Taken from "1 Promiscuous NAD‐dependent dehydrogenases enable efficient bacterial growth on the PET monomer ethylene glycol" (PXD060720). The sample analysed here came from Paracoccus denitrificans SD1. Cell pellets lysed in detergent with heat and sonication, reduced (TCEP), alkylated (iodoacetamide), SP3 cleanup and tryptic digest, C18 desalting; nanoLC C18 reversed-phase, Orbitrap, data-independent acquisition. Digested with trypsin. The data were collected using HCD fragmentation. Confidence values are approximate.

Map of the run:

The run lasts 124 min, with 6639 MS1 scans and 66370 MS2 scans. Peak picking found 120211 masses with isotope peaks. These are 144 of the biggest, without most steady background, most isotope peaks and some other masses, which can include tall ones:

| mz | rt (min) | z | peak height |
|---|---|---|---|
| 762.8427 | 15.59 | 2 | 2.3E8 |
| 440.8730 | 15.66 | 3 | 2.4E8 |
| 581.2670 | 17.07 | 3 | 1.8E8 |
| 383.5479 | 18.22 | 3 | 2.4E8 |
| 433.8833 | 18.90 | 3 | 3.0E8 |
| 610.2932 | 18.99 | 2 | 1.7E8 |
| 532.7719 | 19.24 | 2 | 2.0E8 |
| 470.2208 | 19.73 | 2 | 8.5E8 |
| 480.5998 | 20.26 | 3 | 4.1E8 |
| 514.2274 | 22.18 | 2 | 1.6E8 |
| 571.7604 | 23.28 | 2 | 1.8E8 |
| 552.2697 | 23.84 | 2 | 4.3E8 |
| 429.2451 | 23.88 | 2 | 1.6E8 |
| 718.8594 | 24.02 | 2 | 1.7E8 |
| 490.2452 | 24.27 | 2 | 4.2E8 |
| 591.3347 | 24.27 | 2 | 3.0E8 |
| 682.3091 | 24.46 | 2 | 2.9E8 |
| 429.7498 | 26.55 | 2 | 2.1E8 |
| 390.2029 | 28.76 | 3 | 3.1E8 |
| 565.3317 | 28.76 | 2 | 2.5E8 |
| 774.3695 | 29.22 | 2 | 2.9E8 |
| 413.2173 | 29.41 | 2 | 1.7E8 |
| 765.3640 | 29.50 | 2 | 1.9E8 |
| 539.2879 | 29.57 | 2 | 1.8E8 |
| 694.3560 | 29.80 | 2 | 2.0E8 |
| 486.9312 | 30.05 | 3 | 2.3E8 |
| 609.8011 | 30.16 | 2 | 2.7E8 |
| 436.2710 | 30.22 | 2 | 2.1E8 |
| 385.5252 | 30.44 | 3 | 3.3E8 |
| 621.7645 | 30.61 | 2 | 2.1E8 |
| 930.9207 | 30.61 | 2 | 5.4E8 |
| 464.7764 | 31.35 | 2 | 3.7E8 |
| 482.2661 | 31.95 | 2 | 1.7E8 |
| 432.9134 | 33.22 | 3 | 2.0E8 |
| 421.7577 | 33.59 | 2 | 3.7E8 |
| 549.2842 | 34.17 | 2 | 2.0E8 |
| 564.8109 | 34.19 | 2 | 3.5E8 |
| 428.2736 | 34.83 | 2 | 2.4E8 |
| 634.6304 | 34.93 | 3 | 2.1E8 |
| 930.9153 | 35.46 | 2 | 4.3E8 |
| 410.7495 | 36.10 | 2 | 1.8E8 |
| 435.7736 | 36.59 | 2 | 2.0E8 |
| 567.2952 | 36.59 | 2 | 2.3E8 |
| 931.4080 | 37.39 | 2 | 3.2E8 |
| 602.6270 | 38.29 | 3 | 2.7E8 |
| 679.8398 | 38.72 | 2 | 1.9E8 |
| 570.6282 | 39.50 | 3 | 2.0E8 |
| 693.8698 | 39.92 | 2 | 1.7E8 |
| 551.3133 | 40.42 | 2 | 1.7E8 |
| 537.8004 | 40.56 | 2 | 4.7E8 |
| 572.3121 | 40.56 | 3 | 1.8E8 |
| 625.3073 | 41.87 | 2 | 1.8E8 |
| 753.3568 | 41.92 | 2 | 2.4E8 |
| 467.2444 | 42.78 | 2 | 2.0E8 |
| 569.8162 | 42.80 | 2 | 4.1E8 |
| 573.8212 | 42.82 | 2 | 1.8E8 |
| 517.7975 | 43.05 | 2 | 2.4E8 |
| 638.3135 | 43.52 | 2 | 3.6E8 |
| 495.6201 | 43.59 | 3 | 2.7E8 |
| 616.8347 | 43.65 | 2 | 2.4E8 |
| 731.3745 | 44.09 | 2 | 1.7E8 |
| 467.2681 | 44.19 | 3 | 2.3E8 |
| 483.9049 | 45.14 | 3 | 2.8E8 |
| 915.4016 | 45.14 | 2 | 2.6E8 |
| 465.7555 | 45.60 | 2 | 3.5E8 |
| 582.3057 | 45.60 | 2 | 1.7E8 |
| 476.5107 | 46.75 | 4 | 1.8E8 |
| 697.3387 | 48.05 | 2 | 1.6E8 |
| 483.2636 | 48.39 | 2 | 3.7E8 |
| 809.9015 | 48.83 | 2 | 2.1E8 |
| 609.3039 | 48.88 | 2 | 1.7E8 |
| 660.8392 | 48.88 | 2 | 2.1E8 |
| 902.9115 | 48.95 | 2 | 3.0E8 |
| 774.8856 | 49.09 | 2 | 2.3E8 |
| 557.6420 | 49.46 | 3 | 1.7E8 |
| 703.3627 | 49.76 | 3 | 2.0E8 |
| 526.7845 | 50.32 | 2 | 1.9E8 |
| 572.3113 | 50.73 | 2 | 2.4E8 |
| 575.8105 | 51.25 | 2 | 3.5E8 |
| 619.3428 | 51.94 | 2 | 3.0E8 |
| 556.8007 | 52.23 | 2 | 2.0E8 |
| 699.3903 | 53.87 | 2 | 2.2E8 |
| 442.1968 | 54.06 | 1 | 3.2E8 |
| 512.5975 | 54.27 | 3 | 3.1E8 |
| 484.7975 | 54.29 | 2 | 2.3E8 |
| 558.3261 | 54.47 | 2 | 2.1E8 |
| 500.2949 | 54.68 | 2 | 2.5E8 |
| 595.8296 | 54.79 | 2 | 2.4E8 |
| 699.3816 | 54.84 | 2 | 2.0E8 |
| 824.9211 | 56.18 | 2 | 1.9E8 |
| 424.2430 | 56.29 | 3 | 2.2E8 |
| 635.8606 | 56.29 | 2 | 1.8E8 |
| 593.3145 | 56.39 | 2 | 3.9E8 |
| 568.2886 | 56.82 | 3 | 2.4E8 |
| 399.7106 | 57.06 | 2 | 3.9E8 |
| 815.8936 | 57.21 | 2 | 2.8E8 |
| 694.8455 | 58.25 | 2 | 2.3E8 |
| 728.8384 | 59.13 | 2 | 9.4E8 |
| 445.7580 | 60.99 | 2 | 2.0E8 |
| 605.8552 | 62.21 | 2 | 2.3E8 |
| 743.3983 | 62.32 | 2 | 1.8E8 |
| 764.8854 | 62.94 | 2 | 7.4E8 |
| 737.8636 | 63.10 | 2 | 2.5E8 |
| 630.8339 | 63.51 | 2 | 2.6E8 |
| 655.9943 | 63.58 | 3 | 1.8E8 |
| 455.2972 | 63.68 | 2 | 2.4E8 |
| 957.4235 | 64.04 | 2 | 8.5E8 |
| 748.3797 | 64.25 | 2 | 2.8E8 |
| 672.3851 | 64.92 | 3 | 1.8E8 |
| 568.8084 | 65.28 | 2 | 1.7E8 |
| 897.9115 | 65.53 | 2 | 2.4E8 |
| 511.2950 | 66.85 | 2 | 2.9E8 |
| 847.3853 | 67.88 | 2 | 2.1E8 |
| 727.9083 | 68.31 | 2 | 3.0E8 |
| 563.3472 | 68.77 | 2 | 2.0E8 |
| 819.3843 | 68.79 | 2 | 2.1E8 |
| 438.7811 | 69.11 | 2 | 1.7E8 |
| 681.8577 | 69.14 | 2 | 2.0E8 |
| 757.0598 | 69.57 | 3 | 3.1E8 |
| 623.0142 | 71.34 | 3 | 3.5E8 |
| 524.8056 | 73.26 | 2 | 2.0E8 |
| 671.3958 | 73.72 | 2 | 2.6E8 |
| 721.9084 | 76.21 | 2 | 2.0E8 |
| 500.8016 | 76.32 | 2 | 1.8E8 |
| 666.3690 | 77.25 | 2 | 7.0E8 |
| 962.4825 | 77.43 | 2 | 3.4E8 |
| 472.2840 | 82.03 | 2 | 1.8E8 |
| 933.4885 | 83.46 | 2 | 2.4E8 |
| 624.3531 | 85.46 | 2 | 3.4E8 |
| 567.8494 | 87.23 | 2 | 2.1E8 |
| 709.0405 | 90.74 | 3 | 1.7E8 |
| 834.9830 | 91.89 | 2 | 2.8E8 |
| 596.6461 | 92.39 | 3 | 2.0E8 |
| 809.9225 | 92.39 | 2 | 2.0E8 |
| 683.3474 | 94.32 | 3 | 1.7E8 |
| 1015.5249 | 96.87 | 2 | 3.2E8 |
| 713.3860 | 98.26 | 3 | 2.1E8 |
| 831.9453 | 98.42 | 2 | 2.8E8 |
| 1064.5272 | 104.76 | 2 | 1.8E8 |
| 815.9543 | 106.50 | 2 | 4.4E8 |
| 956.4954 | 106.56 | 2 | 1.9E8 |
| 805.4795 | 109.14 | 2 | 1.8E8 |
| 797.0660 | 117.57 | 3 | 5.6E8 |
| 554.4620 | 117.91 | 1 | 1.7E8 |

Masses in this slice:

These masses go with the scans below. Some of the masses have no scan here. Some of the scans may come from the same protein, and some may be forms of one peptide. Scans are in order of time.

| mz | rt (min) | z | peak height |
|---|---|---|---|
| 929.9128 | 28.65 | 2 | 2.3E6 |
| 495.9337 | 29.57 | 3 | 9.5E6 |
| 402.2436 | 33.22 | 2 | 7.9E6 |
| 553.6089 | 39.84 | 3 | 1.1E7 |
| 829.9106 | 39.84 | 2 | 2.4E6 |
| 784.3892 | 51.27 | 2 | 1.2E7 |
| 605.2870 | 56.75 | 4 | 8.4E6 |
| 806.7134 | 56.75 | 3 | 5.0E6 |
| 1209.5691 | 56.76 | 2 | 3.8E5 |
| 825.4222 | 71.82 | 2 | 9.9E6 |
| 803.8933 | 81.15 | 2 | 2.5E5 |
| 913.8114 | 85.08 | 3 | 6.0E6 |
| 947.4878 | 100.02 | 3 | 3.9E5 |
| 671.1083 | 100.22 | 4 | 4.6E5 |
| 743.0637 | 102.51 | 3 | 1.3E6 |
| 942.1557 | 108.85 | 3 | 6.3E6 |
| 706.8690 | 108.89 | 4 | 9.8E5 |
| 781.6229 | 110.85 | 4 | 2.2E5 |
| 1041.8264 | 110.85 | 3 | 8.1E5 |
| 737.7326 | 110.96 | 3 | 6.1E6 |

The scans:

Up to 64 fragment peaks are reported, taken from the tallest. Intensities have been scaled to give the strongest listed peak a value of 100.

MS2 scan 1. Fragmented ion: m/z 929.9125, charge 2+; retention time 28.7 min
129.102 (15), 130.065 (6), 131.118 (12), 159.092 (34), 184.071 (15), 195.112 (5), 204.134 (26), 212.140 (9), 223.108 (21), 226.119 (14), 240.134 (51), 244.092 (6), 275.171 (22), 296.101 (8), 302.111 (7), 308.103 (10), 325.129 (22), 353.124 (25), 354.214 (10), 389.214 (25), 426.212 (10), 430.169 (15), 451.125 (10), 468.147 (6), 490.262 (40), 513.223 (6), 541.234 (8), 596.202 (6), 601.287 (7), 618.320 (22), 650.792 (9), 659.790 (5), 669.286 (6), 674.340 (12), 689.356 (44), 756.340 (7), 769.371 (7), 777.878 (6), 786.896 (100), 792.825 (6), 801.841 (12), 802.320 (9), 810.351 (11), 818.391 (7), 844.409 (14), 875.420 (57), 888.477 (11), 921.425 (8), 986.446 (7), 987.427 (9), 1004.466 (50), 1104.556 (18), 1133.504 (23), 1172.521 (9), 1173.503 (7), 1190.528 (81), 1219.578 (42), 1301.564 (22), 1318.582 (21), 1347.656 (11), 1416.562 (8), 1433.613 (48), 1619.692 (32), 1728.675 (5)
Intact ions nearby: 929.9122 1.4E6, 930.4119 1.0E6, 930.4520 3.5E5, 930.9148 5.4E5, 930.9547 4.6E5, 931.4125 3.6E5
Explained peaks: no ion series assigned
Peptide matches: not identified

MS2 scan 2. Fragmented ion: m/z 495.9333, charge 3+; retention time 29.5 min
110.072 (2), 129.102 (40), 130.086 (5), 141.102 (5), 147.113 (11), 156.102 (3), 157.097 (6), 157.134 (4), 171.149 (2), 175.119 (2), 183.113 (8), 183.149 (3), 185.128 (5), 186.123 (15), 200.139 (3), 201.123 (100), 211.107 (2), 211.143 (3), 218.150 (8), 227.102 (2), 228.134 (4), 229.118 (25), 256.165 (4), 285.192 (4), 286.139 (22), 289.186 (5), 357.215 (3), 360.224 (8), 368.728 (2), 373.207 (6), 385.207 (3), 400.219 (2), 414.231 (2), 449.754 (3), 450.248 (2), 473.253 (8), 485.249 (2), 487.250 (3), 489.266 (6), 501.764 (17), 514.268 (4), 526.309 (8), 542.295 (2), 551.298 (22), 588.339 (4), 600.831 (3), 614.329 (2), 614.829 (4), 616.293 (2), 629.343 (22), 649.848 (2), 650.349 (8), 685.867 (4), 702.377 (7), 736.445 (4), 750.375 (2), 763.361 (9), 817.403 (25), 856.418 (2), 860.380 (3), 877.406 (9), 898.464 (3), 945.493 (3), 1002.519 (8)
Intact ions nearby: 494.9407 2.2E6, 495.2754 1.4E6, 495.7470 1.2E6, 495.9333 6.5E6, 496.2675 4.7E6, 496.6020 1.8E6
Explained peaks: no ion series assigned
Peptide matches: no reliable match

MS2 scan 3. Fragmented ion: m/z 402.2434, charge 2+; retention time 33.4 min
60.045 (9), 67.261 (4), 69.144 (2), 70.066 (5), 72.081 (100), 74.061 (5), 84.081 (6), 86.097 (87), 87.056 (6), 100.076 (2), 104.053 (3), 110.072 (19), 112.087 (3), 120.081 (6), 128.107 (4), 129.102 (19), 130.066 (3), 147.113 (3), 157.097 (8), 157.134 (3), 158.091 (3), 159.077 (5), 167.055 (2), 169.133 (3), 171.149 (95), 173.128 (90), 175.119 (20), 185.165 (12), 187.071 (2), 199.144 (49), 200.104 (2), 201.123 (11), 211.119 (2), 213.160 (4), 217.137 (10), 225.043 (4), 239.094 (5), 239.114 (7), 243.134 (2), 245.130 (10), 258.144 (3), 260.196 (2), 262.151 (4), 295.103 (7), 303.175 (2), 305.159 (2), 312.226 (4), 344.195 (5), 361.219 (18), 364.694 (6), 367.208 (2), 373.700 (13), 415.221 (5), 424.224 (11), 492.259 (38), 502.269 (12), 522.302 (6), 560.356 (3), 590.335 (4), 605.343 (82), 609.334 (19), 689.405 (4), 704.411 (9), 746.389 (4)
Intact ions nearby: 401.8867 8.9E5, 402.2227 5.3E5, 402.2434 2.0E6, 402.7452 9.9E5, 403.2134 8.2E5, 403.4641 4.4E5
Explained peaks: y1 +R 175.119; y2 +S 262.151; y3 +V 361.219; y4 +M 492.259; y5 +I 605.343; y5(2+) 303.175; y6 +V 704.411; b2 +VV 199.144; b3 +I 312.226; y1-NH3 158.091; y3-NH3 344.195; a2 171.149; int VI-CO 185.165; int VI 213.160; int IM-CO 217.137; int IM 245.130; S immonium 60.045; V immonium 72.081; L/I immonium 86.097; M immonium 104.053; R-NH3 immonium 112.087
Peptide matches:
* VVIMVSR, probability 99%

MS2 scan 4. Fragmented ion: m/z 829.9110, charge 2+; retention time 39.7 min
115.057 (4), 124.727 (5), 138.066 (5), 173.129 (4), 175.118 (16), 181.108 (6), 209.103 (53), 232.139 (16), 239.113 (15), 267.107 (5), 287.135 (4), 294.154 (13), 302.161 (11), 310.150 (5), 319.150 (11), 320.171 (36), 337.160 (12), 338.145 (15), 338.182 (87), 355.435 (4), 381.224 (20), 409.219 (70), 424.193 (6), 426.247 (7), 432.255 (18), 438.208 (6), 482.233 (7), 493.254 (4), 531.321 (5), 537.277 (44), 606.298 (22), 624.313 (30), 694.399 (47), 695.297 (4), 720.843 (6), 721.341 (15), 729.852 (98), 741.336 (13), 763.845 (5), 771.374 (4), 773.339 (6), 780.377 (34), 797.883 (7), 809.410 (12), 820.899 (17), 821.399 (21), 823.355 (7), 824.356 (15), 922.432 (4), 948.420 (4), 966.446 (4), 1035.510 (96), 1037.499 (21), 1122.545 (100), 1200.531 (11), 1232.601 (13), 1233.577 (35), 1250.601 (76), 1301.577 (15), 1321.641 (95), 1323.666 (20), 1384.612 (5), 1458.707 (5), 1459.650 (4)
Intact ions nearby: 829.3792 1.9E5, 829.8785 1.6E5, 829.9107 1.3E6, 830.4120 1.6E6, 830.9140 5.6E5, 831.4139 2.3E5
Explained peaks: y1 +R 175.118; y2 +G 232.139; y4 +SL 432.255; y5 +V 531.321; y6 +Y 694.399; y7 +D 809.410; y9 +PE 1035.510; y10 +S 1122.545; y11 +Q 1250.601; y12 +A 1321.641; y13 +H 1458.707; y13(2+) 729.852; y14(2+) +T 780.377; b3 +VTH 338.182; b4 +A 409.219; b5 +Q 537.277; b6 +S 624.313; y11-H2O 1232.601; y11-NH3 1233.577; y13-H2O(2+) 720.843; y13-NH3(2+) 721.341; y14-H2O(2+) 771.374; b3-H2O 320.171; b6-H2O 606.298; b9-NH3 948.420; a2 173.129; a4 381.224; prec-H2O(2+) 820.899; prec-NH3(2+) 821.399; int HA-CO 181.108; int HA 209.103; int TH 239.113; int AQS 287.135; int THA 310.150; int HAQ 337.160; int HAQS 424.193; int THAQ 438.208
Peptide matches:
* VTHAQSPEDYVSLGR, probability 99%

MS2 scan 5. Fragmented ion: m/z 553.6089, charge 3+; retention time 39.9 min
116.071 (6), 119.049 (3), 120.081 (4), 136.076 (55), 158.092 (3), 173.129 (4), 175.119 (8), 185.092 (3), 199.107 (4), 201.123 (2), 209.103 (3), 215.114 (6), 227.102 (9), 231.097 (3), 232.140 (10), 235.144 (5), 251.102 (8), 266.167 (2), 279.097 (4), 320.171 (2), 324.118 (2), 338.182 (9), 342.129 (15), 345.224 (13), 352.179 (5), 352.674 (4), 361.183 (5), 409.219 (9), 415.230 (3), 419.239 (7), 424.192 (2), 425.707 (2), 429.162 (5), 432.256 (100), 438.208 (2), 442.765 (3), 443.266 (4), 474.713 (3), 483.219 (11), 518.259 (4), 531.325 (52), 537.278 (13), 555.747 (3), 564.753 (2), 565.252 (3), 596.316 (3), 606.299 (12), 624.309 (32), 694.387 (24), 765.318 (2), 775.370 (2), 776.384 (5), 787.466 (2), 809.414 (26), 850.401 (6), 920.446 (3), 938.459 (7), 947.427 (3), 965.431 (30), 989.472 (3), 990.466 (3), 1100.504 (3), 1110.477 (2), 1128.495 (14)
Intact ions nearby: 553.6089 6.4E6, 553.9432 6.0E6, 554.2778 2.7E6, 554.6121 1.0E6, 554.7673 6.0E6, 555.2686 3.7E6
Same neutral mass as scan 4, in a different charge state and at about the same time. The peaks in common include that scan's b5, b6, y1, y2, y4, y5, y6 and y7.
Explained peaks: y1 +R 175.119; y2 +G 232.140; y3 +L 345.224; y4 +S 432.256; y5 +V 531.325; y5(2+) 266.167; y6 +Y 694.387; y7 +D 809.414; y8 +E 938.459; y9(2+) +P 518.259; b2 +VT 201.123; b3 +H 338.182; b4 +A 409.219; b5 +Q 537.278; b6 +S 624.309; b7(2+) +P 361.183; b8 +E 850.401; b8(2+) 425.707; b9 +D 965.431; b9(2+) 483.219; b10 +Y 1128.495; b10(2+) 564.753; y1-NH3 158.092; y2-NH3 215.114; y4-NH3 415.230; y8-H2O 920.446; b3-H2O 320.171; b6-H2O 606.299; b7-H2O(2+) 352.179; b7-NH3(2+) 352.674; b9-H2O 947.427; b10-H2O 1110.477; b10-H2O(2+) 555.747; a2 173.129; a6 596.316; a10 1100.504; int SP 185.092; int PE-CO 199.107; int HA 209.103; int PE 227.102; int DY-CO 251.102; int DY 279.097; int PED-H2O 324.118; int PED 342.129; int HAQS 424.192; int SPED 429.162; int THAQ 438.208; Y immonium 136.076; b10(2+) M+1 565.252
Peptide matches:
* VTHAQSPEDYVSLGR, probability 99%

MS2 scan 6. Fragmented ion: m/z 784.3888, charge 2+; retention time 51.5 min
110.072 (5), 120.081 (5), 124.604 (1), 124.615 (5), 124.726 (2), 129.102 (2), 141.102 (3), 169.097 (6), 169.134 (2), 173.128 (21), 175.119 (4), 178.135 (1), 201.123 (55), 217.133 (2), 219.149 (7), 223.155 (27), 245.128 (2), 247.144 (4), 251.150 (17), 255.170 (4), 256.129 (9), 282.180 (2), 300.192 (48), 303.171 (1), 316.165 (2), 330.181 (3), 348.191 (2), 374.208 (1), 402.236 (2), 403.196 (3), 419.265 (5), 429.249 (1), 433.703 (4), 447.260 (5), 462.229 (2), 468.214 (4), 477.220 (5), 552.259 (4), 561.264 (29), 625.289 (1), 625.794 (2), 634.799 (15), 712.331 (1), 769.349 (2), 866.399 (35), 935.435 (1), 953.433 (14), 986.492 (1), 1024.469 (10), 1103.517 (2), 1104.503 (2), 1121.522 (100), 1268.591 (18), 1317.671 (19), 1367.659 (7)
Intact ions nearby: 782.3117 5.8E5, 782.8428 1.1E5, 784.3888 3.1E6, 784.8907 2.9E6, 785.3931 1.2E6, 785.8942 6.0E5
Explained peaks: y1 +R 175.119; y4 +ASE 462.229; y5 +Y 625.289; y6 +S 712.331; y7 +G 769.349; y8 +P 866.399; y8(2+) 433.703; y9 +S 953.433; y9(2+) 477.220; y10 +A 1024.469; y11 +P 1121.522; y11(2+) 561.264; y12 +F 1268.591; y12(2+) 634.799; y13 +V 1367.659; b2 +TV 201.123; b3 +V 300.192; b4 +F 447.260; y9-H2O(2+) 468.214; y11-H2O 1103.517; y11-NH3 1104.503; y11-H2O(2+) 552.259; y12-H2O(2+) 625.794; b3-H2O 282.180; b4-H2O 429.249; a2 173.128; a4 419.265; int PA-CO 141.102; int PA 169.097; int FP-CO 217.133; int VF-CO 219.149; int FP 245.128; int VF 247.144; int PAS 256.129; int FPA 316.165; int FPAS 403.196; F immonium 120.081
Peptide matches:
* TVVFPASPGSYASER, probability 99%

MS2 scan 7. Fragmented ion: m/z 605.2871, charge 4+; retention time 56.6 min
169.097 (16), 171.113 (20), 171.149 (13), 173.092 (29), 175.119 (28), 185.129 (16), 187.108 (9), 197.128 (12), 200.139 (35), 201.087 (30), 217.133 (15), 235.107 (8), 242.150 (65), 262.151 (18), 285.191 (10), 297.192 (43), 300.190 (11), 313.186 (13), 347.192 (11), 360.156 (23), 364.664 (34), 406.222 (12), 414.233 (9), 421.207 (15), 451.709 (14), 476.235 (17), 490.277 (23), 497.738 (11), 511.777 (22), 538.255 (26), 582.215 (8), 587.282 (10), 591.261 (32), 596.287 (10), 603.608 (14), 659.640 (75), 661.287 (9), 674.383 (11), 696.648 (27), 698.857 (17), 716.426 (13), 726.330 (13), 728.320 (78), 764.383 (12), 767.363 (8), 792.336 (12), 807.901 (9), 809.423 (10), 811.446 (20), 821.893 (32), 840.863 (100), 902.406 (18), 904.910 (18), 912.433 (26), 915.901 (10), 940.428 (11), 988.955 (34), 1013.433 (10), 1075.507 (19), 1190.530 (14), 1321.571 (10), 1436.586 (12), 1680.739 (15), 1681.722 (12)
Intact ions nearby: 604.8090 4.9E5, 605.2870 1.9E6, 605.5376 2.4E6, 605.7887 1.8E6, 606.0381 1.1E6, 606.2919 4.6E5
Explained peaks: y3 +AEK 347.192; y4 +E 476.235; y5 +D 591.261; y6 +H 728.320; y6(2+) 364.664; y7(2+) +I 421.207; y8 +A 912.433; y9 +Y 1075.507; y9(2+) 538.255; y10 +D 1190.530; y11 +M 1321.571; y11(2+) 661.287; y12 +D 1436.586; y13(2+) +F 792.336; y14(2+) +P 840.863; y15(2+) +K 904.910; y15(3+) 603.608; y16(2+) +A 940.428; y17(2+) +P 988.955; y17(3+) 659.640; y19(3+) +AE 726.330; b3 +AGL 242.150; b4 +A 313.186; a4 285.191; int PA 169.097; int GL 171.113; int AE-CO 173.092; int LA 185.129; int AK 200.139; int AE 201.087; int YA 235.107; int PAK 297.192; int PFD 360.156
Peptide matches:
* AGLAEPAKPFDMDYAIHDEAEK, probability 99%

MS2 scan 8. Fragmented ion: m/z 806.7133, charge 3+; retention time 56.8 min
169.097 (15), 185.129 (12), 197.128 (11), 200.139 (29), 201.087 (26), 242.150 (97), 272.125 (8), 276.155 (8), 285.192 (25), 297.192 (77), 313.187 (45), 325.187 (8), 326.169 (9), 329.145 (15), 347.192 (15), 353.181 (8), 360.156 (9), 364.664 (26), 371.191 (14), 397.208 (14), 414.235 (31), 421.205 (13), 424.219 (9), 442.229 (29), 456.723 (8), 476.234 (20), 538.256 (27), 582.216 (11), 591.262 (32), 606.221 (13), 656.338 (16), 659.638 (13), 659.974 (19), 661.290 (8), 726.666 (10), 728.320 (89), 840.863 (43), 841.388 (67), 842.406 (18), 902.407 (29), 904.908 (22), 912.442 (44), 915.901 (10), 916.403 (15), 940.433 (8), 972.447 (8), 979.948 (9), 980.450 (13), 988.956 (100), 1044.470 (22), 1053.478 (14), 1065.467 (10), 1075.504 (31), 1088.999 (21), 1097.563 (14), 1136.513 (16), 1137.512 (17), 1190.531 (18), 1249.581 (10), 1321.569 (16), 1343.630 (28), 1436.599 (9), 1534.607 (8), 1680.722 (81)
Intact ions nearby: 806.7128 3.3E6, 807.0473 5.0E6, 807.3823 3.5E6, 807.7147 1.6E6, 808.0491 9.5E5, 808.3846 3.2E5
Same neutral mass as scan 7, in a different charge state and at about the same time. Recurring here: scan 7's y10, y11, y11(2+), y12, y14(2+), y15(2+), y16(2+) and y17(2+).
Explained peaks: y2 +EK 276.155; y3 +A 347.192; y4 +E 476.234; y5 +D 591.262; y6 +H 728.320; y6(2+) 364.664; y7(2+) +I 421.205; y8 +A 912.442; y8(2+) 456.723; y9 +Y 1075.504; y9(2+) 538.256; y10 +D 1190.531; y11 +M 1321.569; y11(2+) 661.290; y12 +D 1436.599; y14 +PF 1680.722; y14(2+) 840.863; y15(2+) +K 904.908; y16(2+) +A 940.433; y17(2+) +P 988.956; y18(2+) +E 1053.478; y19(2+) +A 1088.999; b3 +AGL 242.150; b4 +A 313.187; b5 +E 442.229; b11 1097.563; b13 +MD 1343.630; b21(2+) 1136.513; y17-H2O(2+) 979.948; y17-NH3(2+) 980.450; y18-H2O(2+) 1044.470; b5-H2O 424.219; a4 285.192; a5 414.235; int PA 169.097; int LA 185.129; int AK 200.139; int AE 201.087; int PAK 297.192; int PFD 360.156; int GLAE 371.191; int PFDMD 606.221; int PAKPFD 656.338
Peptide matches:
* AGLAEPAKPFDMDYAIHDEAEK, probability 99%

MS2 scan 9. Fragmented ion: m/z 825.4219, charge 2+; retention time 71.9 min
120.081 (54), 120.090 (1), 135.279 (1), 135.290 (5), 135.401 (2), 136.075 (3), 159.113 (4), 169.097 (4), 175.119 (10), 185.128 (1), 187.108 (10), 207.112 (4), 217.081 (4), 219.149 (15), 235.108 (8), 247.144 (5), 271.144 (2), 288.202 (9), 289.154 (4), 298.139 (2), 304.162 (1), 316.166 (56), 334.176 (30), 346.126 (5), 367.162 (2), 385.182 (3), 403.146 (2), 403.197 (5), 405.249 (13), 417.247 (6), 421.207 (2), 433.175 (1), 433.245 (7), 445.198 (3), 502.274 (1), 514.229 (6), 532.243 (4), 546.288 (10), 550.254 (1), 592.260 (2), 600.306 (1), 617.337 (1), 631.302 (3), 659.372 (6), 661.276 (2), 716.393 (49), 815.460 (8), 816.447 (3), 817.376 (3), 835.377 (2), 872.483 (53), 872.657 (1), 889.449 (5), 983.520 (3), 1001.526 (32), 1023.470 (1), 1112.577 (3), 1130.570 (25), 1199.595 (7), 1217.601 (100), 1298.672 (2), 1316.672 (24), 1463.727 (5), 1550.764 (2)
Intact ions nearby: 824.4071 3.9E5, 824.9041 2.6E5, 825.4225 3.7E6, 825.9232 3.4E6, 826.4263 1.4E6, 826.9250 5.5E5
Explained peaks: y1 +R 175.119; y2 +L 288.202; y3 +E 417.247; y4 +E 546.288; y5 +L 659.372; y6 +G 716.393; y7 +V 815.460; y8 +G 872.483; y9 +E 1001.526; y10 +E 1130.570; y11 +S 1217.601; y12 +V 1316.672; y13 +F 1463.727; y14 +S 1550.764; b2 +VS 187.108; b3 +F 334.176; b4 +V 433.245; b8 835.377; y9-H2O 983.520; y11-H2O 1199.595; b2-H2O 169.097; b3-H2O 316.166; b6-H2O 631.302; b8-H2O 817.376; a2 159.113; a4 405.249; int SF-CO 207.112; int SE 217.081; int FV-CO 219.149; int SF 235.108; int FV 247.144; int SEE 346.126; int SEEG 403.146; int SFVS 421.207; F immonium 120.081
Peptide matches:
* VSFVSEEGVGLEELR, probability 99%

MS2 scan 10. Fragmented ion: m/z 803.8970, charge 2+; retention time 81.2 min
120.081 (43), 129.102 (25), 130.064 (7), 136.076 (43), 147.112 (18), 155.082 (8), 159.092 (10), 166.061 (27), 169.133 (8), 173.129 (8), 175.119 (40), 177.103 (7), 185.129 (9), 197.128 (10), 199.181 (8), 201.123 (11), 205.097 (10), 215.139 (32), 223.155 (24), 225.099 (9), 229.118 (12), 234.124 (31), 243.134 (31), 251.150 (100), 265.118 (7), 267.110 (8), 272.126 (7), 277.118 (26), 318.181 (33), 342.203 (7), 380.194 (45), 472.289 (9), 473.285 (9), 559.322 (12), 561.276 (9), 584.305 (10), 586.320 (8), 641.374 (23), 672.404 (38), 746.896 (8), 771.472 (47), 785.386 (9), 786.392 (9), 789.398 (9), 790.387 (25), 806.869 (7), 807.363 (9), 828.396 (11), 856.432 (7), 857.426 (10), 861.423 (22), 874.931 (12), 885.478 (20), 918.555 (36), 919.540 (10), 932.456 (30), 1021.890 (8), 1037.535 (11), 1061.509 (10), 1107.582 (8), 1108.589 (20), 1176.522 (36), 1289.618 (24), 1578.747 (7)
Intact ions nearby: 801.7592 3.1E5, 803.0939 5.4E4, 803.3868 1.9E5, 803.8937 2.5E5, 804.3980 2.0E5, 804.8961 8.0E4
Explained peaks: y1 +R 175.119; y4 +WAE 561.276; y6 +TQ 790.387; y7 +A 861.423; y8 +A 932.456; y9 +E 1061.509; y10 +D 1176.522; y11 +L 1289.618; b2 +GF 205.097; b3 +I 318.181; a2 177.103; int EAA 272.126; int ILD 342.203; F immonium 120.081; W immonium 159.092
Peptide matches:
* GFILDEAATQWAER, probability 99%

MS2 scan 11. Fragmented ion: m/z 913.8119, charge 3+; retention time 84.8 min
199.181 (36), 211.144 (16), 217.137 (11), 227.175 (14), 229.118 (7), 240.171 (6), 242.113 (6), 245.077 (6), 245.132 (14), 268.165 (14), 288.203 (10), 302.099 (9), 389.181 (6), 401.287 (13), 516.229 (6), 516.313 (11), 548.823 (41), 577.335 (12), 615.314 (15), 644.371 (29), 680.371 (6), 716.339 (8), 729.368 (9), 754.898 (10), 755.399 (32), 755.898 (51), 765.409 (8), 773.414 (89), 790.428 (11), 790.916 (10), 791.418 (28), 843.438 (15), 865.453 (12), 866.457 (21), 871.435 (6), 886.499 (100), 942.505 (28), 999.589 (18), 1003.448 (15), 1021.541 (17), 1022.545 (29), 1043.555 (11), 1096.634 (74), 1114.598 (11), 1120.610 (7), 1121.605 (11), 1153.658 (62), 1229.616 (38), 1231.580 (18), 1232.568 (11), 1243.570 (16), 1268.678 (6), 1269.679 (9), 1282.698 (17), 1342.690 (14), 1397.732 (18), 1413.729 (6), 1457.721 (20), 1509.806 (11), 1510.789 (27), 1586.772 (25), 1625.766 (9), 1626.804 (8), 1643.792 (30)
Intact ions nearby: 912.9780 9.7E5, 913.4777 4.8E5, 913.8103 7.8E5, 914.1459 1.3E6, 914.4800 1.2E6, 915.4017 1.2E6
Explained peaks: y2 +IR 288.203; y3 +I 401.287; y4 +D 516.313; y5 +Q 644.371; y6 +E 773.414; y7 +I 886.499; y8 +I 999.589; y9 +P 1096.634; y9(2+) 548.823; y10 +G 1153.658; y10(2+) 577.335; y11 +E 1282.698; y12 +D 1397.732; b2 +LI 227.175; b7 680.371; b8 +Y 843.438; b9 +V 942.505; b10 +T 1043.555; b11 +A 1114.598; b12 +D 1229.616; b12(2+) 615.314; b13 +L 1342.690; b14 +D 1457.721; b14(2+) 729.368; b15 +E 1586.772; b16 +G 1643.792; y6-H2O 755.399; b16-H2O 1625.766; a2 199.181; int PI 211.144; int DL 229.118; int DE 245.077; int GPI 268.165; int DEG 302.099
Peptide matches:
* LIGATSHYVTADLDEGPIIEQDIIR, probability 99%

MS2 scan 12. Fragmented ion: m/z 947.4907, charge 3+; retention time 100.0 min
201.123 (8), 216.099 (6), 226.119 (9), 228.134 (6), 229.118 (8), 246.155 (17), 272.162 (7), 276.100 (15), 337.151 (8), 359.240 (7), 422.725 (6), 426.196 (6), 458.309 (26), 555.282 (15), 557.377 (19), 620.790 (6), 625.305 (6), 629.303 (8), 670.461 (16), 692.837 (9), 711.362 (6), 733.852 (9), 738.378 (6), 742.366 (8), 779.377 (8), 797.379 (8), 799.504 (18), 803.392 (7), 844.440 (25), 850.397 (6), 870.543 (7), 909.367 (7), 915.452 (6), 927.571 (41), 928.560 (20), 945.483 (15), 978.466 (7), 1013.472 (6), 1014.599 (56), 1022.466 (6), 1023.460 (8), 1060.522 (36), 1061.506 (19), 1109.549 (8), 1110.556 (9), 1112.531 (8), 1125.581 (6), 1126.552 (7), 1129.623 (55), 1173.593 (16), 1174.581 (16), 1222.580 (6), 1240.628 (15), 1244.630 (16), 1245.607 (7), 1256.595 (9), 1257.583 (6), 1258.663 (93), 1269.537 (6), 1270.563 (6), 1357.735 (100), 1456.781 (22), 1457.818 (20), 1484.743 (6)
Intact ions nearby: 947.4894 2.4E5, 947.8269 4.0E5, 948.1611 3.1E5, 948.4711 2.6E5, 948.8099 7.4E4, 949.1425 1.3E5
Explained peaks: y2 +AR 246.155; y3 +L 359.240; y4 +V 458.309; y5 +V 557.377; y6 +L 670.461; y7 +E 799.504; y8 +A 870.543; y9 +G 927.571; y10 +S 1014.599; y11 +D 1129.623; y12 +E 1258.663; y13 +V 1357.735; b7 797.379; b10 +AQL 1109.549; b10(2+) 555.282; b11 +M(ox) 1256.595; b12(2+) +Q 692.837; b13(2+) +V 742.366; b4-H2O(2+) 226.119; b7-H2O 779.377; b8-H2O 850.397; b8-NH3(2+) 426.196; b9-H2O 978.466; b13-NH3(2+) 733.852; a2 216.099; int VE-CO 201.123; int QV 228.134; int VE 229.118; int M(ox)Q 276.100; b10 M+1 1110.556
Peptide matches:
* ENKPQAEAQLM(ox)QVVEDSGAELVVLAR, probability 99%

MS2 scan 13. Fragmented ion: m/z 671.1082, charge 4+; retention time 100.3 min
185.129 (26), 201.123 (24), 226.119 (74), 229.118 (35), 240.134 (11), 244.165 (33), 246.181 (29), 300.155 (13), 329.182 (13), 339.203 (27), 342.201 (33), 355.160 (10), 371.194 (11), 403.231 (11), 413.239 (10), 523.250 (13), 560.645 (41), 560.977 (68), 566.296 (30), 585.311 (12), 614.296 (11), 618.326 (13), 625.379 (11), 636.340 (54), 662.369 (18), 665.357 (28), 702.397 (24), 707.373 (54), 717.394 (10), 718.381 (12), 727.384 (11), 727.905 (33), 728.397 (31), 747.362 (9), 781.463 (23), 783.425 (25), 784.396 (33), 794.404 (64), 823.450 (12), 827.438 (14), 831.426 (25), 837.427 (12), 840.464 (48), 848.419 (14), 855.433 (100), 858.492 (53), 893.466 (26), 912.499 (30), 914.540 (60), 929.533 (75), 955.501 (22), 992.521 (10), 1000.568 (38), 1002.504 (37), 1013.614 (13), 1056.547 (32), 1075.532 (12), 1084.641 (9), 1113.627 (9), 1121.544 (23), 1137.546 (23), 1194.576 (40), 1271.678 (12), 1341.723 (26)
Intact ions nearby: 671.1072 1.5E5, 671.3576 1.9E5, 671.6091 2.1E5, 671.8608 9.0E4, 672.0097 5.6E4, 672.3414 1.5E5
Explained peaks: y2 +PK 244.165; y6 618.326; y7 +V 717.394; y9 +TH 955.501; y10 +T 1056.547; y11(2+) +I 585.311; y13 +AT 1341.723; y14(2+) +I 727.905; y16(2+) +PQ 840.464; y16(3+) 560.645; b5 614.296; b6 +L 727.384; b7 +G 784.396; b8 +A 855.433; b9 +F 1002.504; y4-NH3 371.194; y13-H2O(2+) 662.369; y15-NH3(2+) 783.425; b8-H2O 837.427; a8 827.438; int PQI 339.203; int EVL 342.201; y16(3+) M+1 560.977
Peptide matches:
* FHTEVLGAFPQIATITTHVVMGSPK, probability 99%

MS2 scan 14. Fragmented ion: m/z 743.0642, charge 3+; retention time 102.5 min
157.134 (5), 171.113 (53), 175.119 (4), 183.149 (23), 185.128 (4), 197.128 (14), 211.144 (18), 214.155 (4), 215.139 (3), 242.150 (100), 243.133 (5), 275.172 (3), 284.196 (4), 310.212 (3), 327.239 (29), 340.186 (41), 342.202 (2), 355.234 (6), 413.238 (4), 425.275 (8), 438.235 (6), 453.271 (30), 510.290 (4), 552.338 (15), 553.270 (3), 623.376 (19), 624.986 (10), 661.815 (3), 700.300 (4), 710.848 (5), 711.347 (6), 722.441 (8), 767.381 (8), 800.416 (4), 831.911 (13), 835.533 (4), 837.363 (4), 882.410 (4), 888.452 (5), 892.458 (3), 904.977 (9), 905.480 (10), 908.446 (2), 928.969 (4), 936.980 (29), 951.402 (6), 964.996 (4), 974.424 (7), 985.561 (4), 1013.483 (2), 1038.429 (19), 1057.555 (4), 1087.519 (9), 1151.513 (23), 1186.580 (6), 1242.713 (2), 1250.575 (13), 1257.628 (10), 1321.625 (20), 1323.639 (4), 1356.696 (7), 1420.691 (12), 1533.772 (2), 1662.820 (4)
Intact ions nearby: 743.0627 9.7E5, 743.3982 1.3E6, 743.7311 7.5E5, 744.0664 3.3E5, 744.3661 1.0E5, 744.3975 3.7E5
Explained peaks: y2 +QK 275.172; y3 +Y 438.235; y4 +D 553.270; y5 +M(ox) 700.300; y6 +H 837.363; y7 +N 951.402; y8 +S 1038.429; y9 +I 1151.513; y10 +V 1250.575; y11 +A 1321.625; y12 +V 1420.691; y12(2+) 710.848; y13 +I 1533.772; y13(2+) 767.381; y14 +E 1662.820; y14(2+) 831.911; y15(2+) +I 888.452; y16(2+) +P 936.980; y19(2+) +GAL 1057.555; b2 +IG 171.113; b3 +A 242.150; b4 +L 355.234; y9-CH4SO 1087.519; y10-CH4SO 1186.580; y11-CH4SO 1257.628; y12-CH4SO 1356.696; y16-CH4SO(2+) 904.977; a3 214.155; a4 327.239; int AL-CO 157.134; int LP-CO 183.149; int AL 185.128; int LP 211.144; int IE-CO 215.139; int IE 243.133; int IVA 284.196; int PIE 340.186; int EIV 342.202; int EIVA 413.238; int LPIE 453.271; int PIEIV 552.338; int PIEIVA 623.376; y12(2+) M+1 711.347; y16-CH4SO(2+) M+1 905.480
Peptide matches:
* IGALPIEIVAVISNHM(ox)DYQK, probability 99%

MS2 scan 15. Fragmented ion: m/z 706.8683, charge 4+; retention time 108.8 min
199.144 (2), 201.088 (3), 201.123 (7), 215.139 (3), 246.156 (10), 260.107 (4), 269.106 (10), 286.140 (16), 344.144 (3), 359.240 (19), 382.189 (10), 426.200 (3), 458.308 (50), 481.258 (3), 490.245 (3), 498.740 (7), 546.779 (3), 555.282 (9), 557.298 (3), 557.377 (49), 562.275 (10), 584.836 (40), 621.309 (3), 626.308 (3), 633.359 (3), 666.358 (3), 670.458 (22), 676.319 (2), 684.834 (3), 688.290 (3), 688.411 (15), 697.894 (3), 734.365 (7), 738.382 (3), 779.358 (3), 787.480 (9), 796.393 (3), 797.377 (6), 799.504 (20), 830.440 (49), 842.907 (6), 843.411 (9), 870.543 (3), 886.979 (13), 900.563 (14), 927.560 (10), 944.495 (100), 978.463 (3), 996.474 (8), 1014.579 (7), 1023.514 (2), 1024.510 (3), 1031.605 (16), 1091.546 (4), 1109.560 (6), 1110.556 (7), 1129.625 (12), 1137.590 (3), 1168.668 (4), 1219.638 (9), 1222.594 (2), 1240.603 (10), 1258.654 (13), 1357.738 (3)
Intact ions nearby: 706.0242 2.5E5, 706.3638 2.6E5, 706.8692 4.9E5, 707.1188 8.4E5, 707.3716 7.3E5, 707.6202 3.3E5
Compared with scan 12, the neutral mass is about 16.01 Da lighter. The peaks in common include scan 12's y5, y6, y7, y8, y9, y11, y12 and y13. Shifted by that mass, divided by the ion's charge: scan 12's b11 to 1240.603, b12(2+) to 684.834, b13(2+) to 734.365.
Explained peaks: y2 +AR 246.156; y3 +L 359.240; y4 +V 458.308; y5 +V 557.377; y6 +L 670.458; y7 +E 799.504; y8 +A 870.543; y9 +G 927.560; y11 +DS 1129.625; y12 +E 1258.654; y13 +V 1357.738; b7 797.377; b9 +AQ 996.474; b9(2+) 498.740; b10 +L 1109.560; b10(2+) 555.282; b11 +M 1240.603; b12(2+) +Q 684.834; b13(2+) +V 734.365; b7-H2O 779.358; b8-NH3(2+) 426.200; b9-H2O 978.463; b10-H2O 1091.546; b11-H2O 1222.594; b12-NH3(2+) 676.319; int VV 199.144; int AE 201.088; int MQ 260.107; int VED 344.144; b10 M+1 1110.556
Peptide matches:
* ENKPQAEAQLMQVVEDSGAELVVLAR, probability 99%

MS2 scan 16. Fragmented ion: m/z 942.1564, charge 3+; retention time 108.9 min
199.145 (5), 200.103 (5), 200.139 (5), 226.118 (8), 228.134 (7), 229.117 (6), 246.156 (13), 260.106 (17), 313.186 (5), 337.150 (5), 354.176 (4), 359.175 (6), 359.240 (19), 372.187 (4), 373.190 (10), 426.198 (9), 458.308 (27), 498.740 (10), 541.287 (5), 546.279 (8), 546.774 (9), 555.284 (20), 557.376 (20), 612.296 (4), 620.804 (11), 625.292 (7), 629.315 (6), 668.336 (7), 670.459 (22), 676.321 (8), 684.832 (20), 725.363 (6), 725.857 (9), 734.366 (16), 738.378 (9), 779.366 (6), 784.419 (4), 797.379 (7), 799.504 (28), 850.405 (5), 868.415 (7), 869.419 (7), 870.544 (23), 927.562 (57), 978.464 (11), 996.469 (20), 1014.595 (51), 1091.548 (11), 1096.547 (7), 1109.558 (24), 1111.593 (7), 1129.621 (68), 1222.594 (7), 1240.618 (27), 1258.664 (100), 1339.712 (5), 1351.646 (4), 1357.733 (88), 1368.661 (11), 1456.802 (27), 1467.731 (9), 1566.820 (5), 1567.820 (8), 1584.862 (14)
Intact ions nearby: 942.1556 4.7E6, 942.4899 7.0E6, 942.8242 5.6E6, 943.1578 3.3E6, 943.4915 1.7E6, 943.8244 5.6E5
Same neutral mass as scan 15, in a different charge state and at about the same time. The peaks in common include that scan's y5, y6, y7, y8, y9, y11, y12 and y13.
Explained peaks: y2 +AR 246.156; y3 +L 359.240; y4 +V 458.308; y5 +V 557.376; y6 +L 670.459; y7 +E 799.504; y8 +A 870.544; y9 +G 927.562; y10 +S 1014.595; y11 +D 1129.621; y12 +E 1258.664; y13 +V 1357.733; y14 +V 1456.802; y15 +Q 1584.862; b3 +ENK 372.187; b6 +PQA 668.336; b7 +E 797.379; b8 +A 868.415; b9 +Q 996.469; b9(2+) 498.740; b10 +L 1109.558; b10(2+) 555.284; b11(2+) +M 620.804; b12 +Q 1368.661; b12(2+) 684.832; b13 +V 1467.731; b13(2+) 734.366; y13-H2O 1339.712; y15-NH3 1567.820; y15-NH3(2+) 784.419; b3-H2O 354.176; b4-H2O(2+) 226.118; b7-H2O 779.366; b8-H2O 850.405; b8-NH3(2+) 426.198; b9-H2O 978.464; b10-H2O 1091.548; b10-H2O(2+) 546.279; b10-NH3(2+) 546.774; b11-H2O 1222.594; b11-NH3(2+) 612.296; b12-NH3(2+) 676.321; b13-H2O(2+) 725.363; b13-NH3(2+) 725.857; int VV 199.145; int QA 200.103; int QV-CO 200.139; int QV 228.134; int VE 229.117; int MQ 260.106; int AQL 313.186; int MQV 359.175; int QLM 373.190; int PQAEAQ 625.292; b8 M+1 869.419
Peptide matches:
* ENKPQAEAQLMQVVEDSGAELVVLAR, probability 99%

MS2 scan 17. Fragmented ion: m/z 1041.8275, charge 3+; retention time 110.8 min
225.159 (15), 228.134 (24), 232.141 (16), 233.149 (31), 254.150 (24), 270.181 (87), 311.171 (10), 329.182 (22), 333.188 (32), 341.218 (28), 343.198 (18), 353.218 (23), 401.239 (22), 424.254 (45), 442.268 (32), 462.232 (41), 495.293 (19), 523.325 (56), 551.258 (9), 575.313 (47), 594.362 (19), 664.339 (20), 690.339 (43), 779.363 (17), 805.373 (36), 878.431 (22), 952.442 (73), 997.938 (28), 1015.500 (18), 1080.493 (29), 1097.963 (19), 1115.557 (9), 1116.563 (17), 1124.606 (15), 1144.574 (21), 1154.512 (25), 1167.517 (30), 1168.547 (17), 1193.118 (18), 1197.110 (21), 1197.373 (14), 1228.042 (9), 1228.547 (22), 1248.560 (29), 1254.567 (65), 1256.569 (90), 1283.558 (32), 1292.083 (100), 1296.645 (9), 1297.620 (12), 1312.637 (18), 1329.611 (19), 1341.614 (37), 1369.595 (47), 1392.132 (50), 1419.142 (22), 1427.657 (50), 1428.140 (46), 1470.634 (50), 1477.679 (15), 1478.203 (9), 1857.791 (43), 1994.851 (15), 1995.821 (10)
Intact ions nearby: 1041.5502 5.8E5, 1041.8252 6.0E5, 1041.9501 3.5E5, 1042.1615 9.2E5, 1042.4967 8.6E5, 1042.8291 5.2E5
Explained peaks: y2 +GR 232.141; y3 +T 333.188; y4 +E 462.232; y5 +I 575.313; y6 +D 690.339; y7 +D 805.373; y8 +F 952.442; y9 +Q 1080.493; y10 +S 1167.517; y11 +S 1254.567; y12 +D 1369.595; y13 +T 1470.634; y17 1857.791; y18 +H 1994.851; y18(2+) 997.938; y20(2+) +AE 1097.963; y21(2+) +L 1154.512; y22(2+) +F 1228.042; y23(2+) +G 1256.569; y24(2+) +A 1292.083; y25(2+) +V 1341.614; y26(2+) +T 1392.132; y27(2+) +A 1427.657; b3 +GIV 270.181; b4 +A 341.218; b5 +T 442.268; y24-NH3(2+) 1283.558; y27-NH3(2+) 1419.142; b5-H2O 424.254; b6-H2O 523.325; b7-H2O 594.362; int NI 228.134; int NIT-H2O 311.171; int NIT 329.182; int ATVA 343.198; y22(2+) M+1 1228.547
Peptide matches:
* GIVATVAGFLAEHGCNITDSSQFDDIETGR, probability 90%

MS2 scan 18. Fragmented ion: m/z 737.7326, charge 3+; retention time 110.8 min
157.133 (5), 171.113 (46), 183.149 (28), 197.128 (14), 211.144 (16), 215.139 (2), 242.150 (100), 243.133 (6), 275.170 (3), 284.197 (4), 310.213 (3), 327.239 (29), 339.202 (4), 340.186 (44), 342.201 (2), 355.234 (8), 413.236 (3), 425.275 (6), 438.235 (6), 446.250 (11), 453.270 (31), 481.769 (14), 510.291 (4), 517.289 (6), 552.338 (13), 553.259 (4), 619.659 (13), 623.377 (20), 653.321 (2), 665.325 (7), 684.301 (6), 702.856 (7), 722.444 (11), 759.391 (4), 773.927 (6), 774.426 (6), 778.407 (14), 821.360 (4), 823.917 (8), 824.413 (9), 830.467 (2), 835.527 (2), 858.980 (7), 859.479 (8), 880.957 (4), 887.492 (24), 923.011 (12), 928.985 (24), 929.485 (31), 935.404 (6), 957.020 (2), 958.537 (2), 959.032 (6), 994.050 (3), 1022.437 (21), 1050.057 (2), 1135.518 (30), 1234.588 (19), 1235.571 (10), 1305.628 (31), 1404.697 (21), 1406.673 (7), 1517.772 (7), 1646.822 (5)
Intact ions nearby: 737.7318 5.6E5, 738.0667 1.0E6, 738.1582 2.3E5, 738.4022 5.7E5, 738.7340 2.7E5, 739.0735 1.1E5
Against scan 14, the neutral mass is about 15.99 Da lighter. Recurring here: scan 14's b2, b3, b4, y2, y3 and y4. Moved by the same mass: scan 14's y5 to 684.301, y6 to 821.360, y7 to 935.404, y8 to 1022.437, y9 to 1135.518.
Explained peaks: y2 +QK 275.170; y3 +Y 438.235; y4 +D 553.259; y5 +M 684.301; y6 +H 821.360; y7 +N 935.404; y8 +S 1022.437; y9 +I 1135.518; y10 +V 1234.588; y11 +A 1305.628; y11(2+) 653.321; y12 +V 1404.697; y12(2+) 702.856; y13 +I 1517.772; y13(2+) 759.391; y14 +E 1646.822; y14(2+) 823.917; y16(2+) +PI 928.985; b2 +IG 171.113; b3 +A 242.150; b4 +L 355.234; b17(2+) 887.492; a4 327.239; int LP-CO 183.149; int LP 211.144; int IE-CO 215.139; int IE 243.133; int IVA 284.197; int GALP 339.202; int PIE 340.186; int EIV 342.201; int LPIE 453.270; int PIEIV 552.338; int PIEIVA 623.377; y14(2+) M+1 824.413; y16(2+) M+1 929.485
Peptide matches:
* IGALPIEIVAVISNHMDYQK, probability 99%

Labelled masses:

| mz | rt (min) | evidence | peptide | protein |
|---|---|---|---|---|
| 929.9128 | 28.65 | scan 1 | no label | - |
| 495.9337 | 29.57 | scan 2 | no label | - |
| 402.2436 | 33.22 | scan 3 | VVIMVSR | purU |
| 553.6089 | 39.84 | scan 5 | VTHAQSPEDYVSLGR | purU |
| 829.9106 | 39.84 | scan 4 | VTHAQSPEDYVSLGR | purU |
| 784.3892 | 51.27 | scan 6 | TVVFPASPGSYASER | purU |
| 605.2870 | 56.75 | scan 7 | AGLAEPAKPFDMDYAIHDEAEK | purU |
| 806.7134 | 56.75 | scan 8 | AGLAEPAKPFDMDYAIHDEAEK | purU |
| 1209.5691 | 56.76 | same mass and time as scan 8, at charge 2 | AGLAEPAKPFDMDYAIHDEAEK | purU |
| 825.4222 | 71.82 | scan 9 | VSFVSEEGVGLEELR | purU |
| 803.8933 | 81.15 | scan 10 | GFILDEAATQWAER | Uncharacterized protein (A1B4Q2) |
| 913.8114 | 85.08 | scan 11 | LIGATSHYVTADLDEGPIIEQDIIR | purU |
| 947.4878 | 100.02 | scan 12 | ENKPQAEAQLM(ox)QVVEDSGAELVVLAR | purU |
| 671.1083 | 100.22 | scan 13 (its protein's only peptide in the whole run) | FHTEVLGAFPQIATITTHVVMGSPK | Transcriptional regulator, AsnC family (A1B849) (rests on one peptide) |
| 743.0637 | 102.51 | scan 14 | IGALPIEIVAVISNHM(ox)DYQK | purU |
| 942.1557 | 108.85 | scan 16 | ENKPQAEAQLMQVVEDSGAELVVLAR | purU |
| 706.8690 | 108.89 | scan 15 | ENKPQAEAQLMQVVEDSGAELVVLAR | purU |
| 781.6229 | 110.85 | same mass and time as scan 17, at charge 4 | GIVATVAGFLAEHGCNITDSSQFDDIETGR | purU |
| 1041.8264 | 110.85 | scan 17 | GIVATVAGFLAEHGCNITDSSQFDDIETGR | purU |
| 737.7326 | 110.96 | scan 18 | IGALPIEIVAVISNHMDYQK | purU |

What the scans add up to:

- Scans 3, 4, 5, 6, 7, 8, 9, 11, 12, 14, 15, 16, 17 and 18: 9 peptides of Formyltetrahydrofolate deformylase (purU, A1B5A6). These scans cover residues 15-44, 49-85, 88-94, 108-127, 144-169, 213-252 and 278-292 of its 294 residues.